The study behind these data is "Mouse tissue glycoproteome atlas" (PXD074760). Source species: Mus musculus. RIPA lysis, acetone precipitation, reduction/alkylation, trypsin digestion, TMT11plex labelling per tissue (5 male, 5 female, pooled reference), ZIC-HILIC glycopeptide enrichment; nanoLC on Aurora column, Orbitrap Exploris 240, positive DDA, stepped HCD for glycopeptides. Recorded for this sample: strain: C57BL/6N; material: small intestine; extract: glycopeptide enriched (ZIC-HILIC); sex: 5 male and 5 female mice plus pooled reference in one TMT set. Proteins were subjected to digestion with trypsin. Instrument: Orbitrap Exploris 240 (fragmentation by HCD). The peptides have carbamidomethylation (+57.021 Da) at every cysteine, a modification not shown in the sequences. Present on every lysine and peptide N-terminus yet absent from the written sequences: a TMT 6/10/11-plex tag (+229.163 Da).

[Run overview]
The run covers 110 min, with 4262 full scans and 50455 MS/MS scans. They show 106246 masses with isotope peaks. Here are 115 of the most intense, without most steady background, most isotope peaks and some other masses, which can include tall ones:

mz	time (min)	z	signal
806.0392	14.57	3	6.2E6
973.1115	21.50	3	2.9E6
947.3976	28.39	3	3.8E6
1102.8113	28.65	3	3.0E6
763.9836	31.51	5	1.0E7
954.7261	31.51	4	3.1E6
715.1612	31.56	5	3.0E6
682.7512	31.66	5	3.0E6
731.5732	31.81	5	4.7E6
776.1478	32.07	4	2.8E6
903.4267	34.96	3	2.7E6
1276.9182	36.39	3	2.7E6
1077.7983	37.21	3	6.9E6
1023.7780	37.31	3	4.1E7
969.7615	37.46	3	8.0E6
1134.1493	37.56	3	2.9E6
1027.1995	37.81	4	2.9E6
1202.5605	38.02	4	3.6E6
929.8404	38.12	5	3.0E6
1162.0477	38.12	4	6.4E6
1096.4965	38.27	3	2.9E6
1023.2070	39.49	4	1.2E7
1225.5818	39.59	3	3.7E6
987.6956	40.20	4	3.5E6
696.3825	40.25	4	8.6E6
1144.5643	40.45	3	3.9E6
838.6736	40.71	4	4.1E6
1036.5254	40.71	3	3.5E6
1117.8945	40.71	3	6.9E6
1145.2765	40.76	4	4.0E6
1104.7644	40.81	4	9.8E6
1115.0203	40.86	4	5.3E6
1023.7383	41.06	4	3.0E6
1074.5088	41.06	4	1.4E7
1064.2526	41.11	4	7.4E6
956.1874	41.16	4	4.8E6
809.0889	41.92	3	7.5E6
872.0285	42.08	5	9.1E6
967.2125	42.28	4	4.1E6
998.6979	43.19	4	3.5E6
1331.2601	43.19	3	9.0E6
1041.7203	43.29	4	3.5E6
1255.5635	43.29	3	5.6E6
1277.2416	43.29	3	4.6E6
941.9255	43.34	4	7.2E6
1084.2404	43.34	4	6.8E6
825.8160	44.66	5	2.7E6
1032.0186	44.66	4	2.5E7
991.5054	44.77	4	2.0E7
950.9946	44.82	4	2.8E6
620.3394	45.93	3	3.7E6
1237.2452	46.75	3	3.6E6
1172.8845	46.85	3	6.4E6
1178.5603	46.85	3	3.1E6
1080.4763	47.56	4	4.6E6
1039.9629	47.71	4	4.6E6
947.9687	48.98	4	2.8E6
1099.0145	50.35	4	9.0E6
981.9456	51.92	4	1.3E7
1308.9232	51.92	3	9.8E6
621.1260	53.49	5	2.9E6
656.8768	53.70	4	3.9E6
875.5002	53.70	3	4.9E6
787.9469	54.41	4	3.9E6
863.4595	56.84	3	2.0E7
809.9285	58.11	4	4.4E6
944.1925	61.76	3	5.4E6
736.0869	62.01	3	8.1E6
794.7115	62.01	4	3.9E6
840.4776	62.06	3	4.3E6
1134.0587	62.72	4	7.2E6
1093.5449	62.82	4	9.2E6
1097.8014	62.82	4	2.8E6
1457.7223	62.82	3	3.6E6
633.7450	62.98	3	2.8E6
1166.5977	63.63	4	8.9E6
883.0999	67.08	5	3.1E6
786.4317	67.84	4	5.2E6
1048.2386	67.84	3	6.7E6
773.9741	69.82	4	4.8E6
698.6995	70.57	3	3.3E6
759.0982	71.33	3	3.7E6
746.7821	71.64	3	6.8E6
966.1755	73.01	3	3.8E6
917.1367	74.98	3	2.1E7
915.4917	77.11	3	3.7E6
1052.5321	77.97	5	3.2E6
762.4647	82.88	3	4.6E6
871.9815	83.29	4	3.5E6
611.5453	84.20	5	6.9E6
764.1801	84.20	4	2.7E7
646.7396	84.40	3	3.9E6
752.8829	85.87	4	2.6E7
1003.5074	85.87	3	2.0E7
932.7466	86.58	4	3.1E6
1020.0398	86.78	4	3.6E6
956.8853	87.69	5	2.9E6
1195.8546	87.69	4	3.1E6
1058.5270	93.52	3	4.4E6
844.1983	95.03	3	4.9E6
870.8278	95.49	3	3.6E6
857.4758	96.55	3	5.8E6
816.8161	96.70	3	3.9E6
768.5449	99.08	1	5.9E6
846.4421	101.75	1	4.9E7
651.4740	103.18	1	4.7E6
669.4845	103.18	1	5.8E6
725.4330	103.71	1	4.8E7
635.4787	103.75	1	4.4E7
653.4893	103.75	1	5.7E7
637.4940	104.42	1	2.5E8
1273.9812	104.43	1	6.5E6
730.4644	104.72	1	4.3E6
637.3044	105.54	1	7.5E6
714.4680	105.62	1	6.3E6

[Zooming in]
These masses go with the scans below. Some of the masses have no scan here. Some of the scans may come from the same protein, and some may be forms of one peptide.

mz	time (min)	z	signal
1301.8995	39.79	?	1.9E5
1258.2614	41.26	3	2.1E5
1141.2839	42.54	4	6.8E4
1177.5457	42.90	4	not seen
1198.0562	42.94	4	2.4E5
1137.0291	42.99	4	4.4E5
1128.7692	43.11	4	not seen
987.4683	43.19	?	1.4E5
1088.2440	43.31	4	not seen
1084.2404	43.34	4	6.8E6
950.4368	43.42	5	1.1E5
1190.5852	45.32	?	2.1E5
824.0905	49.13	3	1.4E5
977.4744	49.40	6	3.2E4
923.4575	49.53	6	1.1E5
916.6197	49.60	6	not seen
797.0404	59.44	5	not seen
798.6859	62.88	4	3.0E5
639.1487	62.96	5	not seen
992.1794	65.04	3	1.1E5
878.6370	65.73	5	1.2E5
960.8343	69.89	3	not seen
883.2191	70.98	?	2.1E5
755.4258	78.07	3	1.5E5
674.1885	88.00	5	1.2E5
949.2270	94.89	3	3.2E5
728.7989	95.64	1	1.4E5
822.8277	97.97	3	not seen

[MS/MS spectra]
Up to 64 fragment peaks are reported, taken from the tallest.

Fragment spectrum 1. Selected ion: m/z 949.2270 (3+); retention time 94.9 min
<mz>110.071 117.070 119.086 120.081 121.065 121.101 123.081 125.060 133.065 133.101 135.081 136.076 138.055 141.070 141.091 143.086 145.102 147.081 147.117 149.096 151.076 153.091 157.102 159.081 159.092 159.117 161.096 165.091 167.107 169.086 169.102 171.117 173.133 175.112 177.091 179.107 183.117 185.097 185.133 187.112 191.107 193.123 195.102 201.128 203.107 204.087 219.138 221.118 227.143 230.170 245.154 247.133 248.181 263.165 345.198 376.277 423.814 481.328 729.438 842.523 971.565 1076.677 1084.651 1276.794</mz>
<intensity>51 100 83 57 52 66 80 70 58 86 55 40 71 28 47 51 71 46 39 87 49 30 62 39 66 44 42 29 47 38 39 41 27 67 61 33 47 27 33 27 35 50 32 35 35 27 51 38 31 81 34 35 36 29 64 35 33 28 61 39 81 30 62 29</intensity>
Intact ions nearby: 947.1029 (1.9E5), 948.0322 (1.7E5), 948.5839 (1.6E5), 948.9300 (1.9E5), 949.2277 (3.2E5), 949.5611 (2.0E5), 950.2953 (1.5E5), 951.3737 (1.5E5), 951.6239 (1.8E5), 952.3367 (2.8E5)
Peptide call: unassigned

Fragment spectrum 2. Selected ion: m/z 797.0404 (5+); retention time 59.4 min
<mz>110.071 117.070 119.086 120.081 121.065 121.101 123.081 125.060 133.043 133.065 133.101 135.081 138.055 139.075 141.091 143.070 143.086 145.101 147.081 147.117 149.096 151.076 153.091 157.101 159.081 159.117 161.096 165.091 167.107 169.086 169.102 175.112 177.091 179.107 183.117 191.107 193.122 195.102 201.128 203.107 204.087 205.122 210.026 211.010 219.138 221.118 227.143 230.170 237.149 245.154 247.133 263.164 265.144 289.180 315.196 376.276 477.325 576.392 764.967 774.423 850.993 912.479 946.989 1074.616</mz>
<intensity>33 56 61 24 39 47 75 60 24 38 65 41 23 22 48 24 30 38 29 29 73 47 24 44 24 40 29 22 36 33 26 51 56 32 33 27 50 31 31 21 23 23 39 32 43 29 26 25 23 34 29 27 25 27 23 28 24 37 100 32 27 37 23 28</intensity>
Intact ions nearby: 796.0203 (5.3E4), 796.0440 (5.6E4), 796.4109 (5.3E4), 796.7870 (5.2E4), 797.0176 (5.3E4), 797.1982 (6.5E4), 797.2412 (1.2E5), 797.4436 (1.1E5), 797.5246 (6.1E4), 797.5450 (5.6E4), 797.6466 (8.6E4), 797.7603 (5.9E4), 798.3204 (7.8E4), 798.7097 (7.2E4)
Peptide call: TSVHSVVVGHSVEFECLALGDPKPQVTWSK, 60%; else other, 40%
Protein: Basement membrane-specific heparan sulfate proteoglycan core protein (Hspg2, E9PZ16), if the peptide is right
Peaks accounted for:
mz,ion
764.967,y9^2
912.479,b15^2
110.071,imm. H
774.423,b13^2
1074.616,y7
376.276,y1
850.993,y11^2
230.170,whole tag
133.043,imm. C(cam)
120.081,imm. F

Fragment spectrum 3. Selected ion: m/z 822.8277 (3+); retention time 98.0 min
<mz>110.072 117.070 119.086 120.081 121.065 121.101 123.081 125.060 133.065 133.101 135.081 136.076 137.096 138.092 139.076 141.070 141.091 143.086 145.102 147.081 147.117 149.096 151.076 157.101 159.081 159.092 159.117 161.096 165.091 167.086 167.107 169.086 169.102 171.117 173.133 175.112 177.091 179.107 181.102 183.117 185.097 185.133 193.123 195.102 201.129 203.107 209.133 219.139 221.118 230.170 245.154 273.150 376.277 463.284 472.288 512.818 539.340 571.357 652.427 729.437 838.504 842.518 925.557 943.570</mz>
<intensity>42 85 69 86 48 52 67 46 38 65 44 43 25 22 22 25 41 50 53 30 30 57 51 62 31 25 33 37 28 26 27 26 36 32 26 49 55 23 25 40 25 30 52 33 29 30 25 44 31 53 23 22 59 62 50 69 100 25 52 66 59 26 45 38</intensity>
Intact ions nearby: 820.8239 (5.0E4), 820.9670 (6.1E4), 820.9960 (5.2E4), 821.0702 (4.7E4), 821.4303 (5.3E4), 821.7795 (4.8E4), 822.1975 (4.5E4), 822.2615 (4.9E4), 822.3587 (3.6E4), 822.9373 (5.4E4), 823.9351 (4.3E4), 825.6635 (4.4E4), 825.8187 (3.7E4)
Peptide call: VTLADITVVCTLLWLYK, 90%
Protein: Elongation factor 1-gamma (Eef1g, Q9D8N0)
Peaks accounted for:
mz,ion
539.340,y2
729.437,b5
838.504,y4
376.277,y1
230.170,whole tag
652.427,y3
925.557,b7-H2O
136.076,imm. Y
943.570,b7
842.518,b6
159.092,imm. W

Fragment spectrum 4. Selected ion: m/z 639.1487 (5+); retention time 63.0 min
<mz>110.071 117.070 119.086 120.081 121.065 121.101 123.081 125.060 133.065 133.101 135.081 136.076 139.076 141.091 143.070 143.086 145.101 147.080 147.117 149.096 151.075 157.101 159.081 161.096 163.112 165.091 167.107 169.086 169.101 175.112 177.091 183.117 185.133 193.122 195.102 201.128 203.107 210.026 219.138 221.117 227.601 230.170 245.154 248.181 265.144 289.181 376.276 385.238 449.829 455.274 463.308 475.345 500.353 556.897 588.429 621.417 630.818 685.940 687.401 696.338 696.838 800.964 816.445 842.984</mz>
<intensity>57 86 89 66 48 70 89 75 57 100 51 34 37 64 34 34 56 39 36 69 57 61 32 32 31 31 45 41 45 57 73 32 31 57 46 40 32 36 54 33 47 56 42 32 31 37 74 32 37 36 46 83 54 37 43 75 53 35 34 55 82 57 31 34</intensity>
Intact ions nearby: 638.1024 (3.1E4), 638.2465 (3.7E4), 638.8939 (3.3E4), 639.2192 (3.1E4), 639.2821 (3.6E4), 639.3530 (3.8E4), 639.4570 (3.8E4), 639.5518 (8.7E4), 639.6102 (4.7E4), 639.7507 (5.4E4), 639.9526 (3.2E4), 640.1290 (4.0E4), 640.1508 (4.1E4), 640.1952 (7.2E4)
Peptide call: KVLVTIEEDDTVMEESVESHSK, 99%
Protein: N-acetylneuraminate-9-phosphate synthase (Nans, Q99J77)
Peaks accounted for:
mz,ion
696.838,y10^2 isotope
621.417,b7^2
376.276,y1
110.071,imm. H
800.964,b10^2
230.170,whole tag
696.338,y10^2
500.353,b5^2
630.818,y9^2
463.308,y2
449.829,b4^2
556.897,b6^2
685.940,b8^2
842.984,b11-NH3^2
687.401,y4
816.445,y5

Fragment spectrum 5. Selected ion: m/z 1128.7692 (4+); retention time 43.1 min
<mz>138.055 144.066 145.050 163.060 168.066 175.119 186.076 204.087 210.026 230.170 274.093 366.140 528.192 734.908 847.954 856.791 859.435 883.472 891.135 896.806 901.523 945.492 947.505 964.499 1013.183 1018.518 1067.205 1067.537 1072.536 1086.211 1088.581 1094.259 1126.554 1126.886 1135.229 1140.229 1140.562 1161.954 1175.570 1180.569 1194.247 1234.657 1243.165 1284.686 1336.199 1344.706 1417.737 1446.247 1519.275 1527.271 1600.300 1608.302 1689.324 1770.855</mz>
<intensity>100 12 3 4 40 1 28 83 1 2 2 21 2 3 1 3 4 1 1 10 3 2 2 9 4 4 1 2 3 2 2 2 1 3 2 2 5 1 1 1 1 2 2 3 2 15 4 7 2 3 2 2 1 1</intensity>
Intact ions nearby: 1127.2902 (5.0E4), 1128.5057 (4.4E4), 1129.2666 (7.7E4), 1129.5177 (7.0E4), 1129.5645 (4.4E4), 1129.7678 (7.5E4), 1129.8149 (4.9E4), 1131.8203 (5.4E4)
Peptide call: unassigned

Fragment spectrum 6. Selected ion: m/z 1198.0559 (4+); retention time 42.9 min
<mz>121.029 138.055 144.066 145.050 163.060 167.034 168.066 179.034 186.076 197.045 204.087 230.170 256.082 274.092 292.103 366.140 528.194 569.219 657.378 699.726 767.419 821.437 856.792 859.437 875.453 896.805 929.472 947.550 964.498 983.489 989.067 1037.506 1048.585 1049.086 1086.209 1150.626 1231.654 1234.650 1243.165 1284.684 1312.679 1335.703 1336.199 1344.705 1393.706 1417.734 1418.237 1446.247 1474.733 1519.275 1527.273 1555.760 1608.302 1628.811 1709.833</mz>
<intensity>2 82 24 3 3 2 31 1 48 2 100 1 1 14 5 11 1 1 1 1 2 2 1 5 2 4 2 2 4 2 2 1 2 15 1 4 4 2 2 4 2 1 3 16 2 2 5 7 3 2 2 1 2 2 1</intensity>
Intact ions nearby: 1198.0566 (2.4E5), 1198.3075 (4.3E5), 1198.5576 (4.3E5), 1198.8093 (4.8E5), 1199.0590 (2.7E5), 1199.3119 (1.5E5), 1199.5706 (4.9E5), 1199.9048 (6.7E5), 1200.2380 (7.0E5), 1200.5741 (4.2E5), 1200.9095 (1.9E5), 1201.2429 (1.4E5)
Peptide call: unidentified

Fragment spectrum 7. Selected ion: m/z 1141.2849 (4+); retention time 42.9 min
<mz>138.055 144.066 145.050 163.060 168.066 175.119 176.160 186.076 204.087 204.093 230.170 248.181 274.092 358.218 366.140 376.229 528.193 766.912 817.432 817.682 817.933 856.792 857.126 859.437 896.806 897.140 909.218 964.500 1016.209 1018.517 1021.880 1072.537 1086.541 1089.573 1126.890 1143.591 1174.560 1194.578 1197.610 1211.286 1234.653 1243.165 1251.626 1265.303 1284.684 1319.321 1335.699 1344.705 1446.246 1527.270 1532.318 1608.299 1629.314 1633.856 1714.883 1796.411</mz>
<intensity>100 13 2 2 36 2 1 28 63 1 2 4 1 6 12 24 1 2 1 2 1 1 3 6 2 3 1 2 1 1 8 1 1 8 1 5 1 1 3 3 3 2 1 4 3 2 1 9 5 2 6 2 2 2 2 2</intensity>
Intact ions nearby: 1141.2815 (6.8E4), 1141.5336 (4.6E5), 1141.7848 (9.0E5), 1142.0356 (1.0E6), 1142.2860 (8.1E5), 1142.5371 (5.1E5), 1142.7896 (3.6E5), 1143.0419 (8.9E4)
Peptide call: not identified

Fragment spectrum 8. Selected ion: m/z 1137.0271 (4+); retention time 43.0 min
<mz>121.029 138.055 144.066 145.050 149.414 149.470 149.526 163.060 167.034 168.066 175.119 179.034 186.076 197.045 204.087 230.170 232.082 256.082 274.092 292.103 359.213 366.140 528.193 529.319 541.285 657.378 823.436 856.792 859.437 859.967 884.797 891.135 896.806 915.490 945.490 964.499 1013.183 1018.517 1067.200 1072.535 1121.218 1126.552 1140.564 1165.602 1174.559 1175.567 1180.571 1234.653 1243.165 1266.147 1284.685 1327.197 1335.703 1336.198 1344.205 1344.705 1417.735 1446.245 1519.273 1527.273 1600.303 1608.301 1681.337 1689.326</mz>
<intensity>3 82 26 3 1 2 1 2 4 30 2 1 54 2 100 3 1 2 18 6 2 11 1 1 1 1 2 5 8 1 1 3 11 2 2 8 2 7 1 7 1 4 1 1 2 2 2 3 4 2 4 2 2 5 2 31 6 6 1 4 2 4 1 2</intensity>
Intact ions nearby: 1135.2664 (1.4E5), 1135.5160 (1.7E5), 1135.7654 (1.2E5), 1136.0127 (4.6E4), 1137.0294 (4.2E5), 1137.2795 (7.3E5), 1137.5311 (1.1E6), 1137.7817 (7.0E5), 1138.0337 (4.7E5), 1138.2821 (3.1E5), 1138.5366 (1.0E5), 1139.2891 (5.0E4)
Peptide call: EGLQSDWEVSKIN[Glycan:HexNAc4Hex5Fuc1NeuAc1]GTHAR, 90%
Protein: Cadherin-17 (Cdh17, Q9R100)
Peaks accounted for:
mz,ion
204.087,HexNAc
138.055,HexNAc fragment
186.076,HexNAc-H2O
1344.705,Y1^2
168.066,HexNAc-2H2O
144.066,HexNAc fragment
274.092,NeuAc-H2O
896.806,Y1^3
366.140,HexHexNAc
859.437,b6
1072.535,Y4^3
1018.517,Y3^3
1417.735,Y1+Fuc^2
292.103,NeuAc
1446.245,Y2^2
1243.165,Y0^2
1527.273,Y3^2
1126.552,Y5^3
1608.301,Y4^2
230.170,whole tag
1175.567,b8 isotope
945.490,Y1+Fuc^3
1689.326,Y5^2
359.213,b1
1174.559,b8
175.119,y1
1013.183,Y2+Fuc^3
541.285,y5
528.193,Hex2HexNAc
657.378,b4
1519.273,Y2+Fuc^2
529.319,b3

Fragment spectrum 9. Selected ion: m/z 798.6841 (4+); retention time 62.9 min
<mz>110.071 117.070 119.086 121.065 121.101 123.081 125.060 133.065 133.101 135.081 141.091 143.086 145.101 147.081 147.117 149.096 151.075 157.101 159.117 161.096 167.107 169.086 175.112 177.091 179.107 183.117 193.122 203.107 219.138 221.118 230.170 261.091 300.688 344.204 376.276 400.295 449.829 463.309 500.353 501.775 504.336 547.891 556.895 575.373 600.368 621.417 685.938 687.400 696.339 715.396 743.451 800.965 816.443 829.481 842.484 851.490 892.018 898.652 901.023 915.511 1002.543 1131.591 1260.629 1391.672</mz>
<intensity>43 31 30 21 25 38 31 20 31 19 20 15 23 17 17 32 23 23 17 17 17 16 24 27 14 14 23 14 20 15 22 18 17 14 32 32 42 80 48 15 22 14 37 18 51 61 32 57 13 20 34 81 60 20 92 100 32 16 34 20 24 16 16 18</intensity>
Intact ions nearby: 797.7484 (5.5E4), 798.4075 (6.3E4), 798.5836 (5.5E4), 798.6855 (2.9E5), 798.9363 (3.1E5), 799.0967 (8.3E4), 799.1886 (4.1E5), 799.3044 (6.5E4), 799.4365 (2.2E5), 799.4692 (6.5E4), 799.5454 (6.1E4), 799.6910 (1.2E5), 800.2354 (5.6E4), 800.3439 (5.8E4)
The same neutral mass as scan 4, in a different charge state and at about the same time. The peaks in common include that scan's b7^2, b8^2, b10^2, y1, y2, y4, y5 and y10^2.
Peptide call: KVLVTIEEDDTVMEESVESHSK, 99%
Protein: N-acetylneuraminate-9-phosphate synthase (Nans, Q99J77)
Peaks accounted for:
mz,ion
851.490,b11^2
842.484,b11-H2O^2
800.965,b10^2
463.309,y2
621.417,b7^2
816.443,y5
687.400,y4
600.368,y3
500.353,b5^2
110.071,imm. H
449.829,b4^2
556.895,b6^2
901.023,b12^2
743.451,b9^2
685.938,b8^2
376.276,y1
892.018,b12-H2O^2
400.295,b3^2
1002.543,y7
230.170,whole tag
915.511,y6
261.091,ME internal
1391.672,y10
300.688,y3^2
1260.629,y9
898.652,b4
1131.591,y8
501.775,y7^2
344.204,y4^2
547.891,b6-H2O^2
696.339,y10^2

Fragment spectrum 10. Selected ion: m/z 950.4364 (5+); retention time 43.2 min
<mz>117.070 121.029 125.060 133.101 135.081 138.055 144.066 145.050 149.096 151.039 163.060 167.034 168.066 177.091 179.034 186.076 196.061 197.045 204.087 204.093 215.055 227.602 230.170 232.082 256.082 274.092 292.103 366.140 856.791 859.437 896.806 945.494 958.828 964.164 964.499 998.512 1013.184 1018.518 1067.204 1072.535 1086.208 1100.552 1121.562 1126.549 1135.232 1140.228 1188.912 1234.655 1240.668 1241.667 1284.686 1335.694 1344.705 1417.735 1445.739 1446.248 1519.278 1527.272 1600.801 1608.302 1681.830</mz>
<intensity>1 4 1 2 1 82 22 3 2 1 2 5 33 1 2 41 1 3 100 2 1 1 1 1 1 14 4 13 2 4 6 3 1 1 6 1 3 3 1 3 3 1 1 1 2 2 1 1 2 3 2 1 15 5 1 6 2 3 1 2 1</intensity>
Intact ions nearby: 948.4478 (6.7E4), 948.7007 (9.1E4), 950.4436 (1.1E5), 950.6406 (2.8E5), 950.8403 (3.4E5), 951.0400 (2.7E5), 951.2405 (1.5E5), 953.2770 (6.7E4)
Peptide call: unknown

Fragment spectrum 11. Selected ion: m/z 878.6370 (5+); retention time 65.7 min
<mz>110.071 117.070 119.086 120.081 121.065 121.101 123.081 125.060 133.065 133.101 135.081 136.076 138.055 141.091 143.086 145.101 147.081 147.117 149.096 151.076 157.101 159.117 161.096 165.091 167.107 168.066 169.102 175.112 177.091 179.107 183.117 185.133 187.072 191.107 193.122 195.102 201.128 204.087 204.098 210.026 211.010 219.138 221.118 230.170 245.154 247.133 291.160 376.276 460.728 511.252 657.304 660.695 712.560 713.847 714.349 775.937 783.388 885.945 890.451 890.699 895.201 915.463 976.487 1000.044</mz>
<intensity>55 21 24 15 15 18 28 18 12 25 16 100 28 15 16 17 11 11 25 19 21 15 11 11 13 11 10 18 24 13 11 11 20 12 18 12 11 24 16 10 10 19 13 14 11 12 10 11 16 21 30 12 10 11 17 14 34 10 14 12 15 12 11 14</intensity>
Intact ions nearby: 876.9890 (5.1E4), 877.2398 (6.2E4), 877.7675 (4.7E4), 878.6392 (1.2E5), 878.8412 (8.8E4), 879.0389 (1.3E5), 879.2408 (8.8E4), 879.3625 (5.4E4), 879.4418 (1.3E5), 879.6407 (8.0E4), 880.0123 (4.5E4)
Peptide call: DYFGAHTYELLTKPGEFIHTNWTGHGGSVSSSSYNA, 60%; else other, 40%
Protein: 6-phosphogluconate dehydrogenase, decarboxylating (Pgd, Q9DCD0), if the peptide is right
Peaks accounted for:
mz,ion
136.076,imm. Y
110.071,imm. H
783.388,b5
657.304,b9^2
511.252,b7^2
187.072,y2-NH3
714.349,b10^2 isotope
460.728,b6^2
204.098,y2
120.081,imm. F
230.170,whole tag
713.847,b10^2

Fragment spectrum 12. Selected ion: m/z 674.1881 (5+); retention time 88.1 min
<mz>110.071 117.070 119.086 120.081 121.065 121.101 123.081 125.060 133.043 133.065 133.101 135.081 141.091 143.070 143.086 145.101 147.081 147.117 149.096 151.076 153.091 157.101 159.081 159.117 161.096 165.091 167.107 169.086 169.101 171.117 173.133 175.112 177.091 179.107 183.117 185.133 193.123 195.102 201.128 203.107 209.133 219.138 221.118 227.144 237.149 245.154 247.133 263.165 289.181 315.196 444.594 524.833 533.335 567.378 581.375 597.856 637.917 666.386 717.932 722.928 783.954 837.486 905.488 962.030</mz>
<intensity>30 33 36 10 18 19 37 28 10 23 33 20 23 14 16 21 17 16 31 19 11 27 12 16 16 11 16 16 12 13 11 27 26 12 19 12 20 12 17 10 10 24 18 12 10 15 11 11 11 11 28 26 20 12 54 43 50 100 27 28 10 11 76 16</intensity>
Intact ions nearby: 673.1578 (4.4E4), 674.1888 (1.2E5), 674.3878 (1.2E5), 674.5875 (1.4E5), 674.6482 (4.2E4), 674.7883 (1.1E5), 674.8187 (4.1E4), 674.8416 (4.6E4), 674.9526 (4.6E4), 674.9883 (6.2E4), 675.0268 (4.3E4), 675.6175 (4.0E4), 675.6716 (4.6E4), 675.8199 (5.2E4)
Peptide call: SLGKFGIICMEDLIHEIYTVGKR, 90%
Protein: Large ribosomal subunit protein uL30 (Rpl7, P14148)
Peaks accounted for:
mz,ion
666.386,y9^2
905.488,b12^2
581.375,b7^2
637.917,b8^2
597.856,y8^2
110.071,imm. H
444.594,y9^3
722.928,y10^2
717.932,b9^2
524.833,b6^2
533.335,y7^2
962.030,b13^2
133.043,imm. C(cam)
120.081,imm. F

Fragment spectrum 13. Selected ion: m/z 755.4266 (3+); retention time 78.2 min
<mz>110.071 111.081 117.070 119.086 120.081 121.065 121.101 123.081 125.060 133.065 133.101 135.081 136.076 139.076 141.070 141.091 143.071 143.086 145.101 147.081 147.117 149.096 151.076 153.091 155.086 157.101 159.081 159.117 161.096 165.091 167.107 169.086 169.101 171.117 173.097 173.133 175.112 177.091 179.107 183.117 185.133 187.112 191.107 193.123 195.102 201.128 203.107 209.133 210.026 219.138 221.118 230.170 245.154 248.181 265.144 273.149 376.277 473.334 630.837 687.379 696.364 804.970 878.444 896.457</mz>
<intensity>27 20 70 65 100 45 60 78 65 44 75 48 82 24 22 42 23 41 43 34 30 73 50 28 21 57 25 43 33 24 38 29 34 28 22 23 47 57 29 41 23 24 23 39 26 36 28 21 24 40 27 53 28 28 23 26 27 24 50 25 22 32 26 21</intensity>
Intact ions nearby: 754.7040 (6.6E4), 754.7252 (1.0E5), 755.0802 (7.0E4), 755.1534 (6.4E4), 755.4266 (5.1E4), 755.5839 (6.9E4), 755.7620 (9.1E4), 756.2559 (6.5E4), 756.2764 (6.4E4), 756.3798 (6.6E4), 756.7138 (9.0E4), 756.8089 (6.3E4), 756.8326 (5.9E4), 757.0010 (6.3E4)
Peptide call: FSTETTFLVDKYEIL, 45%; else other, 55%
Protein: Coatomer subunit delta (Arcn1, Q5XJY5), if the peptide is right
Peaks accounted for:
mz,ion
120.081,imm. F
136.076,imm. Y
230.170,whole tag
878.444,b6-H2O
896.457,b6

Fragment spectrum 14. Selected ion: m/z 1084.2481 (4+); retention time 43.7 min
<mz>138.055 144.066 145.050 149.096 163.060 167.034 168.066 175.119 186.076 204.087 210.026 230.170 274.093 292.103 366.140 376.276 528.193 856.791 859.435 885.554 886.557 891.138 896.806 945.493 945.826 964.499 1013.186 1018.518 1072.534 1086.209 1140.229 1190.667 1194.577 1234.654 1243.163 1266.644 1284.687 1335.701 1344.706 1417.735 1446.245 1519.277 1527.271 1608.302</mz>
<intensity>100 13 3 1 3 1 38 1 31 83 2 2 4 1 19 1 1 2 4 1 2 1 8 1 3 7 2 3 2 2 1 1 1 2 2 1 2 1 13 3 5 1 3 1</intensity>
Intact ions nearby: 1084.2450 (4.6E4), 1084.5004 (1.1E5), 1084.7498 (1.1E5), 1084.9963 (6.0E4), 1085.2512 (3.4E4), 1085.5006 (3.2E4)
Peptide call: not identified

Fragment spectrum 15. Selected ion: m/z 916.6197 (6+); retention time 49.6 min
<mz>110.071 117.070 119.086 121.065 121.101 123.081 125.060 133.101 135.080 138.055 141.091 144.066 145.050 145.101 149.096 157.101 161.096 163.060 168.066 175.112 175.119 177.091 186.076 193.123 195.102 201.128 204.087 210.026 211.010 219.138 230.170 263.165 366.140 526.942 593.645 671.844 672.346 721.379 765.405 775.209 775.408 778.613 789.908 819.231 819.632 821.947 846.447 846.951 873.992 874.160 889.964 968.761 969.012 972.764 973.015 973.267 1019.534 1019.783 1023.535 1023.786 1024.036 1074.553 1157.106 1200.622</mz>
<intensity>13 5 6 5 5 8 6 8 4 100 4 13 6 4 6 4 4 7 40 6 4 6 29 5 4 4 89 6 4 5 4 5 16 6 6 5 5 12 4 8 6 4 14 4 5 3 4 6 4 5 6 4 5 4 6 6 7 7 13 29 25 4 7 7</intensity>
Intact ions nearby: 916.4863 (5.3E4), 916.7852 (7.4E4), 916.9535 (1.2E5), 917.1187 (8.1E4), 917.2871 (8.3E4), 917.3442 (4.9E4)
Peptide call: IRDQELEDNVHISPNGSIITIVGTRPSNHGAYR, glycosylated (about 1607 Da of glycan, composition uncertain), 90%
Protein: Basement membrane-specific heparan sulfate proteoglycan core protein (Hspg2, E9PZ16)
Peaks accounted for:
mz,ion
138.055,HexNAc fragment
204.087,HexNAc
168.066,HexNAc-2H2O
186.076,HexNAc-H2O
1023.786,Y1^4 isotope
1024.036,b16^2
366.140,HexHexNAc
789.908,b11^2
1023.535,Y1^4
144.066,HexNAc fragment
110.071,imm. H
721.379,b10^2
846.951,b12^2 isotope
526.942,b11^3
973.267,Y0^4 2nd isotope
593.645,b13^3
973.015,Y0^4 isotope
889.964,b13^2
672.346,b9^2 isotope
671.844,b9^2
846.447,b12^2
972.764,Y0^4
230.170,whole tag
175.119,y1

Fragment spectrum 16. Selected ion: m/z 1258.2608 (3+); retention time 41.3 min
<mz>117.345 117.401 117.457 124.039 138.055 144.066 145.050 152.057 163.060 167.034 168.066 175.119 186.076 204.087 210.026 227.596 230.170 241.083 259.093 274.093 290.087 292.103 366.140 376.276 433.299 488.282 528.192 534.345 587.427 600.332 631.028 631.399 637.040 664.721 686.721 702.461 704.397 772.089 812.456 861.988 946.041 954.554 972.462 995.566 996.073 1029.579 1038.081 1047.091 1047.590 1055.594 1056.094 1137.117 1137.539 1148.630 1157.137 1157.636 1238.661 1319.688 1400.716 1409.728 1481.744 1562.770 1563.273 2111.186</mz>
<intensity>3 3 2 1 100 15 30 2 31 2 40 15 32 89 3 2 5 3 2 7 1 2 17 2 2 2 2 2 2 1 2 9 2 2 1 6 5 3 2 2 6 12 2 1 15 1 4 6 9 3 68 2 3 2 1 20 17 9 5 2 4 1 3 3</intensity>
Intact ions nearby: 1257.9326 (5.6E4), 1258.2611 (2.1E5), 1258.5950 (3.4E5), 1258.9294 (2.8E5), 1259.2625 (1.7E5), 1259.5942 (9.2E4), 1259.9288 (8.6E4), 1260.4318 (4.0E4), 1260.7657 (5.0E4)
Peptide call: KDVNYTQIVVDR with an N-glycan of about 1865 Da, composition not settled, 90%
Protein: Semaphorin-4D (Sema4d, O09126)
Peaks accounted for:
mz,ion
138.055,HexNAc fragment
204.087,HexNAc
1056.094,Y1^2
168.066,HexNAc-2H2O
186.076,HexNAc-H2O
1157.636,Y2^2
366.140,HexHexNAc
1238.661,Y3^2
175.119,y1
144.066,HexNAc fragment
954.554,Y0^2
1319.688,Y4^2
702.461,b2
1400.716,Y5^2
230.170,whole tag
704.397,Y1^3
772.089,Y2^3
2111.186,Y1
488.282,y4
528.192,Hex2HexNAc
587.427,b1
812.456,y7-H2O

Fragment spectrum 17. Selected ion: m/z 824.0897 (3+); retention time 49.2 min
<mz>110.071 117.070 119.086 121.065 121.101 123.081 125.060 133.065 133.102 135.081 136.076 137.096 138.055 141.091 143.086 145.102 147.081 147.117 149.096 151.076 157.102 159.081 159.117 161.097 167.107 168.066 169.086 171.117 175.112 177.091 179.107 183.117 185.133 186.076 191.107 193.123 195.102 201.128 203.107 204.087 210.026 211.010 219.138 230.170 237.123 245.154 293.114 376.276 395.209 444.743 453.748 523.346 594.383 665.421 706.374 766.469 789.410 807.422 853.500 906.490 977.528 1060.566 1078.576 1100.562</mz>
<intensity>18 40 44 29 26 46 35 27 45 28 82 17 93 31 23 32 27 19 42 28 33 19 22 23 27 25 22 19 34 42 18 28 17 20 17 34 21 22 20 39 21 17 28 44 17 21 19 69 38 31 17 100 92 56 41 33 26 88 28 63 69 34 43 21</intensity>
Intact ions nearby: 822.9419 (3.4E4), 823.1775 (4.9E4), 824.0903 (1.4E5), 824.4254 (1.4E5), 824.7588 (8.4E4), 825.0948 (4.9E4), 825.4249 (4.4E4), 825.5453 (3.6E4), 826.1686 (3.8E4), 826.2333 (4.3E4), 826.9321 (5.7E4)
Peptide call: QYGQTVATYESCSTAAFK, 99%
Protein: Carnitine O-palmitoyltransferase 2, mitochondrial (Cpt2, P52825)
Peaks accounted for:
mz,ion
523.346,y2
594.383,y3
807.422,b5
136.076,imm. Y
977.528,b7
376.276,y1
906.490,b6
665.421,y4
230.170,whole tag
1078.576,b8
706.374,b4
1060.566,b8-H2O
766.469,y5
853.500,y6
789.410,b5-H2O
1100.562,y8

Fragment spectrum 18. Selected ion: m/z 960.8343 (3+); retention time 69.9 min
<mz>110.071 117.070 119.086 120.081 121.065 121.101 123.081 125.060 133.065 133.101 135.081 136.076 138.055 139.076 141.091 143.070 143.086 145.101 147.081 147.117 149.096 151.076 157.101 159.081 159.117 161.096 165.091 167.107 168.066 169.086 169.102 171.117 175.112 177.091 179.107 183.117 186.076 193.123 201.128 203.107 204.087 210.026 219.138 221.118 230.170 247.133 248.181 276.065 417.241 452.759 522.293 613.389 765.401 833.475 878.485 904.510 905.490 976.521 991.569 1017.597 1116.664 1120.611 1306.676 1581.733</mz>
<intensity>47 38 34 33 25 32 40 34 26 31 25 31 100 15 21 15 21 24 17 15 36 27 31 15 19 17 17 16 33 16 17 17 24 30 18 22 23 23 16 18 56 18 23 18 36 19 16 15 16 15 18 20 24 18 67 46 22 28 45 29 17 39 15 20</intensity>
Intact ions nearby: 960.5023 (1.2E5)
Peptide call: LAAQYGALVFVDECHATGFLGPTGR selected as M+1, 90%
Protein: 2-amino-3-ketobutyrate coenzyme A ligase, mitochondrial (Gcat, O88986)
Peaks accounted for:
mz,ion
110.071,imm. H
904.510,b7
230.170,whole tag
120.081,imm. F
136.076,imm. Y
1017.597,b8
976.521,y10
905.490,y9
613.389,b4
833.475,b6
1116.664,b9

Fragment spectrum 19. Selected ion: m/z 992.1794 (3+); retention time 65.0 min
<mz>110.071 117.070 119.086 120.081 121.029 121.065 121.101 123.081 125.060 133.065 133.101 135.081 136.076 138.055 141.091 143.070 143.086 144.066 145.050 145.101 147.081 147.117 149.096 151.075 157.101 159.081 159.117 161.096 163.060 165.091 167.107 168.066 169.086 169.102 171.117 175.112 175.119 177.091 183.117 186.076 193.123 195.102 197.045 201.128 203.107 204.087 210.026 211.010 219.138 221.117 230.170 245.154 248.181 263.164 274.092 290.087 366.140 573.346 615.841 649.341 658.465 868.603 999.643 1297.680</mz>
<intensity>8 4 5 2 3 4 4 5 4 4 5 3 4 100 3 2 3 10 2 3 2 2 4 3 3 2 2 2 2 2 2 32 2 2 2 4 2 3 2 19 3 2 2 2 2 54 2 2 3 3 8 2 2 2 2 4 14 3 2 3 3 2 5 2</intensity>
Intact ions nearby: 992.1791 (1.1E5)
Peptide call: VQISAVHSEEDIDRCVEAFVEVGR selected as M+1, 60%; else GNMPQRGGGGGSGGIGYPYPRGPVFPGR, 15%; else other, 25%
More than one sequence is compatible with the scan.
Protein: 2-amino-3-ketobutyrate coenzyme A ligase, mitochondrial (Gcat, O88986), if the peptide is right
Peaks accounted for (best match):
mz,ion
230.170,whole tag
110.071,imm. H
120.081,imm. F
175.119,y1

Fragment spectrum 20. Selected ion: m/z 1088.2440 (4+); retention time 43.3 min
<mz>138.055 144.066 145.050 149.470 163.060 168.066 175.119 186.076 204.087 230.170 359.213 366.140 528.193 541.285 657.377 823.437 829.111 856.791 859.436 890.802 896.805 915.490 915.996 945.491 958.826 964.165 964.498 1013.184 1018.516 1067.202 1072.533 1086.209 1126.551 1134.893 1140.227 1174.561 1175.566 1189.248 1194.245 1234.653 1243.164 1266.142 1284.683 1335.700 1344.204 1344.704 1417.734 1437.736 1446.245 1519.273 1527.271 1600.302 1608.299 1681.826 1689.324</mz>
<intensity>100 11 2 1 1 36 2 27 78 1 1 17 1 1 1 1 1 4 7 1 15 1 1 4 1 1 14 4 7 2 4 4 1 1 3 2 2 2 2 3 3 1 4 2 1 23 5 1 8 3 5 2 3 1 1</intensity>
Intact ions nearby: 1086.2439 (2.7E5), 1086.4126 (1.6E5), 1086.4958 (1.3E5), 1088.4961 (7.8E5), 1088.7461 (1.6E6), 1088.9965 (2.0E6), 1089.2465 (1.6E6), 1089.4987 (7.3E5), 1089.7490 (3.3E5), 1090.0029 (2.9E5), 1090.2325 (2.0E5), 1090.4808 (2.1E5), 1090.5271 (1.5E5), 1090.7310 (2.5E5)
Peptide call: EGLQSDWEVSKINGTHAR with an N-glycan of about 1865 Da, composition not settled, 90%
Protein: Cadherin-17 (Cdh17, Q9R100)
Peaks accounted for:
mz,ion
138.055,HexNAc fragment
204.087,HexNAc
168.066,HexNAc-2H2O
186.076,HexNAc-H2O
1344.704,Y1^2
366.140,HexHexNAc
896.805,Y1^3
144.066,HexNAc fragment
1446.245,Y2^2
1018.516,Y3^3
859.436,b6
1527.271,Y3^2
1072.533,Y4^3
1243.164,Y0^2
1608.299,Y4^2
1175.566,b8 isotope
1174.561,b8
175.119,y1
1126.551,Y5^3
230.170,whole tag
915.996,b12^2
1689.324,Y5^2
528.193,Hex2HexNAc
541.285,y5
657.377,b4
359.213,b1
829.111,Y0^3

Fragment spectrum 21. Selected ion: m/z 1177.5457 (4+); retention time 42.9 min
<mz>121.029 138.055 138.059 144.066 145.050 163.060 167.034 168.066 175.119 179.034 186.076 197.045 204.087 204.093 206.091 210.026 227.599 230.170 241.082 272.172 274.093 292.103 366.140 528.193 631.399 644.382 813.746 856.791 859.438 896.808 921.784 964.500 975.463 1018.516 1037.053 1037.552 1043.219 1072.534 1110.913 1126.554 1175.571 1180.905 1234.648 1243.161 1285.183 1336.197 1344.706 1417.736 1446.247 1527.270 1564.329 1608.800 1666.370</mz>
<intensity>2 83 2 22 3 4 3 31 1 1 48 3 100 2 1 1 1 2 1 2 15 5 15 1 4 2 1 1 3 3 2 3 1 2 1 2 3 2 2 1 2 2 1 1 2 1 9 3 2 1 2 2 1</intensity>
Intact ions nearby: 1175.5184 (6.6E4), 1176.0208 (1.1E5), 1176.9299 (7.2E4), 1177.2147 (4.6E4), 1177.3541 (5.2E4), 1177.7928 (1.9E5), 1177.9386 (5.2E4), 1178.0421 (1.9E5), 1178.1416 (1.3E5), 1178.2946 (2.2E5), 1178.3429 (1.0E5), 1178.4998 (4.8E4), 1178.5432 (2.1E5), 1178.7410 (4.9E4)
Peptide call: no peptide assigned

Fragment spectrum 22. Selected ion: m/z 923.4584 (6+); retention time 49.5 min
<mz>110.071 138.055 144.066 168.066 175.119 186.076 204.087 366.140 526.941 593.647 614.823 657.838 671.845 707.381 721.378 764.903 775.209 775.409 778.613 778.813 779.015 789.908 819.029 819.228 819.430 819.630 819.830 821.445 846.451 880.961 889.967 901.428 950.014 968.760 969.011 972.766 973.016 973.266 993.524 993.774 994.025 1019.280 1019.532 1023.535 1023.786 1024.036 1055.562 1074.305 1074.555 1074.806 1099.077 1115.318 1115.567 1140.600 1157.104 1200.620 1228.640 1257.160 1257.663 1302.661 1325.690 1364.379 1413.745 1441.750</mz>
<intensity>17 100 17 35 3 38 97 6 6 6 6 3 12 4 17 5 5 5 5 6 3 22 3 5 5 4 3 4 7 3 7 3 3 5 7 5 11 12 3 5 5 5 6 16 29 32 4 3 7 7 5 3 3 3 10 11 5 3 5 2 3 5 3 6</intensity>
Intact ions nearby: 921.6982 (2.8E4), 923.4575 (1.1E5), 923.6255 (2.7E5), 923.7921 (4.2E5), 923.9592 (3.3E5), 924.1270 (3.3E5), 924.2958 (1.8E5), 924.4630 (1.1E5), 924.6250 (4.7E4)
Peptide call: IRDQELEDNVHISPNGSIITIVGTRPSNHGAYR plus an N-glycan near 1648 Da; its composition is open, 90%
Protein: Basement membrane-specific heparan sulfate proteoglycan core protein (Hspg2, E9PZ16)
Peaks accounted for:
mz,ion
138.055,HexNAc fragment
204.087,HexNAc
186.076,HexNAc-H2O
168.066,HexNAc-2H2O
1024.036,Y1^4 2nd isotope
1023.786,Y1^4 isotope
789.908,b11^2
144.066,HexNAc fragment
721.378,b10^2
110.071,imm. H
1023.535,Y1^4
973.266,Y0^4 2nd isotope
671.845,b9^2
973.016,Y0^4 isotope
889.967,b13^2
846.451,b12^2
1074.555,Y2^4 isotope
1074.806,Y2^4 2nd isotope
366.140,HexHexNAc
1441.750,b10
526.941,b11^3
593.647,b13^3
614.823,b8^2
1099.077,y21^2
764.903,y14^2
819.430,Y1^5 2nd isotope
1364.379,Y1^3
972.766,Y0^4
819.228,Y1^5 isotope
1228.640,b8
1055.562,y20^2
819.630,Y1^5 3rd isotope
821.445,y15^2
1074.305,Y2^4
1115.567,b18-NH3^2
175.119,y1
657.838,y12^2
880.961,b13-H2O^2
950.014,y18^2
901.428,y8
819.029,Y1^5

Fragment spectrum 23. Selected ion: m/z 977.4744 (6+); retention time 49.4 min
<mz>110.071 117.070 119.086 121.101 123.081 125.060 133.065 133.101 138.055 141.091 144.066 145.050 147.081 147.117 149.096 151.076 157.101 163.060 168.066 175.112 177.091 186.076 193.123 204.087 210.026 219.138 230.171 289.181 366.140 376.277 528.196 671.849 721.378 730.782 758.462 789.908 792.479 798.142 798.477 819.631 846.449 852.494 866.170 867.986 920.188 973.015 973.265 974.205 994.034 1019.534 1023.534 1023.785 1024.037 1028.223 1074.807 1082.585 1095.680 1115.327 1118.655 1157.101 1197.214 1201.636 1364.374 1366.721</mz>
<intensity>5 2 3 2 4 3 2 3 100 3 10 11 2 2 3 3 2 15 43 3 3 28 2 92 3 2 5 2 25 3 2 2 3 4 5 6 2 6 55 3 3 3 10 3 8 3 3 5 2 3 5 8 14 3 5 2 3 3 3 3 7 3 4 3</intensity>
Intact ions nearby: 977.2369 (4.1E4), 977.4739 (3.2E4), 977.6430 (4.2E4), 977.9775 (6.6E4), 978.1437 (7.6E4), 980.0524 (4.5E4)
Peptide call: no peptide assigned

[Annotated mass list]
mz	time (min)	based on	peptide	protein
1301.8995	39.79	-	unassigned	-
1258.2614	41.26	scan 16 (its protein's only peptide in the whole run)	KDVNYTQIVVDR carrying about 1865 Da of N-glycan of unsettled composition	Sema4d (rests on one peptide)
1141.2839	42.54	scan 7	unassigned	-
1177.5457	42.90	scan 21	unassigned	-
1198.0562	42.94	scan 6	unassigned	-
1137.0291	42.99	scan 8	EGLQSDWEVSKIN[Glycan:HexNAc4Hex5Fuc1NeuAc1]GTHAR	Cdh17
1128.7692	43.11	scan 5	unassigned	-
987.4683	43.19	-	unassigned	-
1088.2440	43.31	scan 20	EGLQSDWEVSKINGTHAR with an N-glycan of about 1865 Da, composition not settled	Cdh17
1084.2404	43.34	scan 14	unassigned	-
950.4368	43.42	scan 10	unassigned	-
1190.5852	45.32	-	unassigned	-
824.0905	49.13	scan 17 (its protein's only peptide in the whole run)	QYGQTVATYESCSTAAFK	Cpt2 (rests on one peptide)
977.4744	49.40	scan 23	unassigned	-
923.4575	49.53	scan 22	IRDQELEDNVHISPNGSIITIVGTRPSNHGAYR, glycosylated (about 1648 Da of glycan, composition uncertain)	Hspg2
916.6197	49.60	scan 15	IRDQELEDNVHISPNGSIITIVGTRPSNHGAYR carrying about 1607 Da of N-glycan of unsettled composition	Hspg2
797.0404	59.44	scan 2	TSVHSVVVGHSVEFECLALGDPKPQVTWSK (uncertain)	Hspg2, if the peptide is right
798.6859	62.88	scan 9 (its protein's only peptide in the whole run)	KVLVTIEEDDTVMEESVESHSK	Nans (rests on one peptide)
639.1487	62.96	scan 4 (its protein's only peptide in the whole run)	KVLVTIEEDDTVMEESVESHSK	Nans (rests on one peptide)
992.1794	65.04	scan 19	VQISAVHSEEDIDRCVEAFVEVGR selected as M+1 (uncertain)	Gcat, if the peptide is right
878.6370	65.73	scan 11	DYFGAHTYELLTKPGEFIHTNWTGHGGSVSSSSYNA (uncertain)	Pgd, if the peptide is right
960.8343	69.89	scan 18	LAAQYGALVFVDECHATGFLGPTGR selected as M+1	Gcat
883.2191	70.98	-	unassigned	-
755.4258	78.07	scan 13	FSTETTFLVDKYEIL (only a guess)	Arcn1, if the peptide is right
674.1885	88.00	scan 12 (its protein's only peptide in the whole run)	SLGKFGIICMEDLIHEIYTVGKR	Rpl7 (rests on one peptide)
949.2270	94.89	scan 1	unassigned	-
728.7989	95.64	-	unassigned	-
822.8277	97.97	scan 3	VTLADITVVCTLLWLYK	Eef1g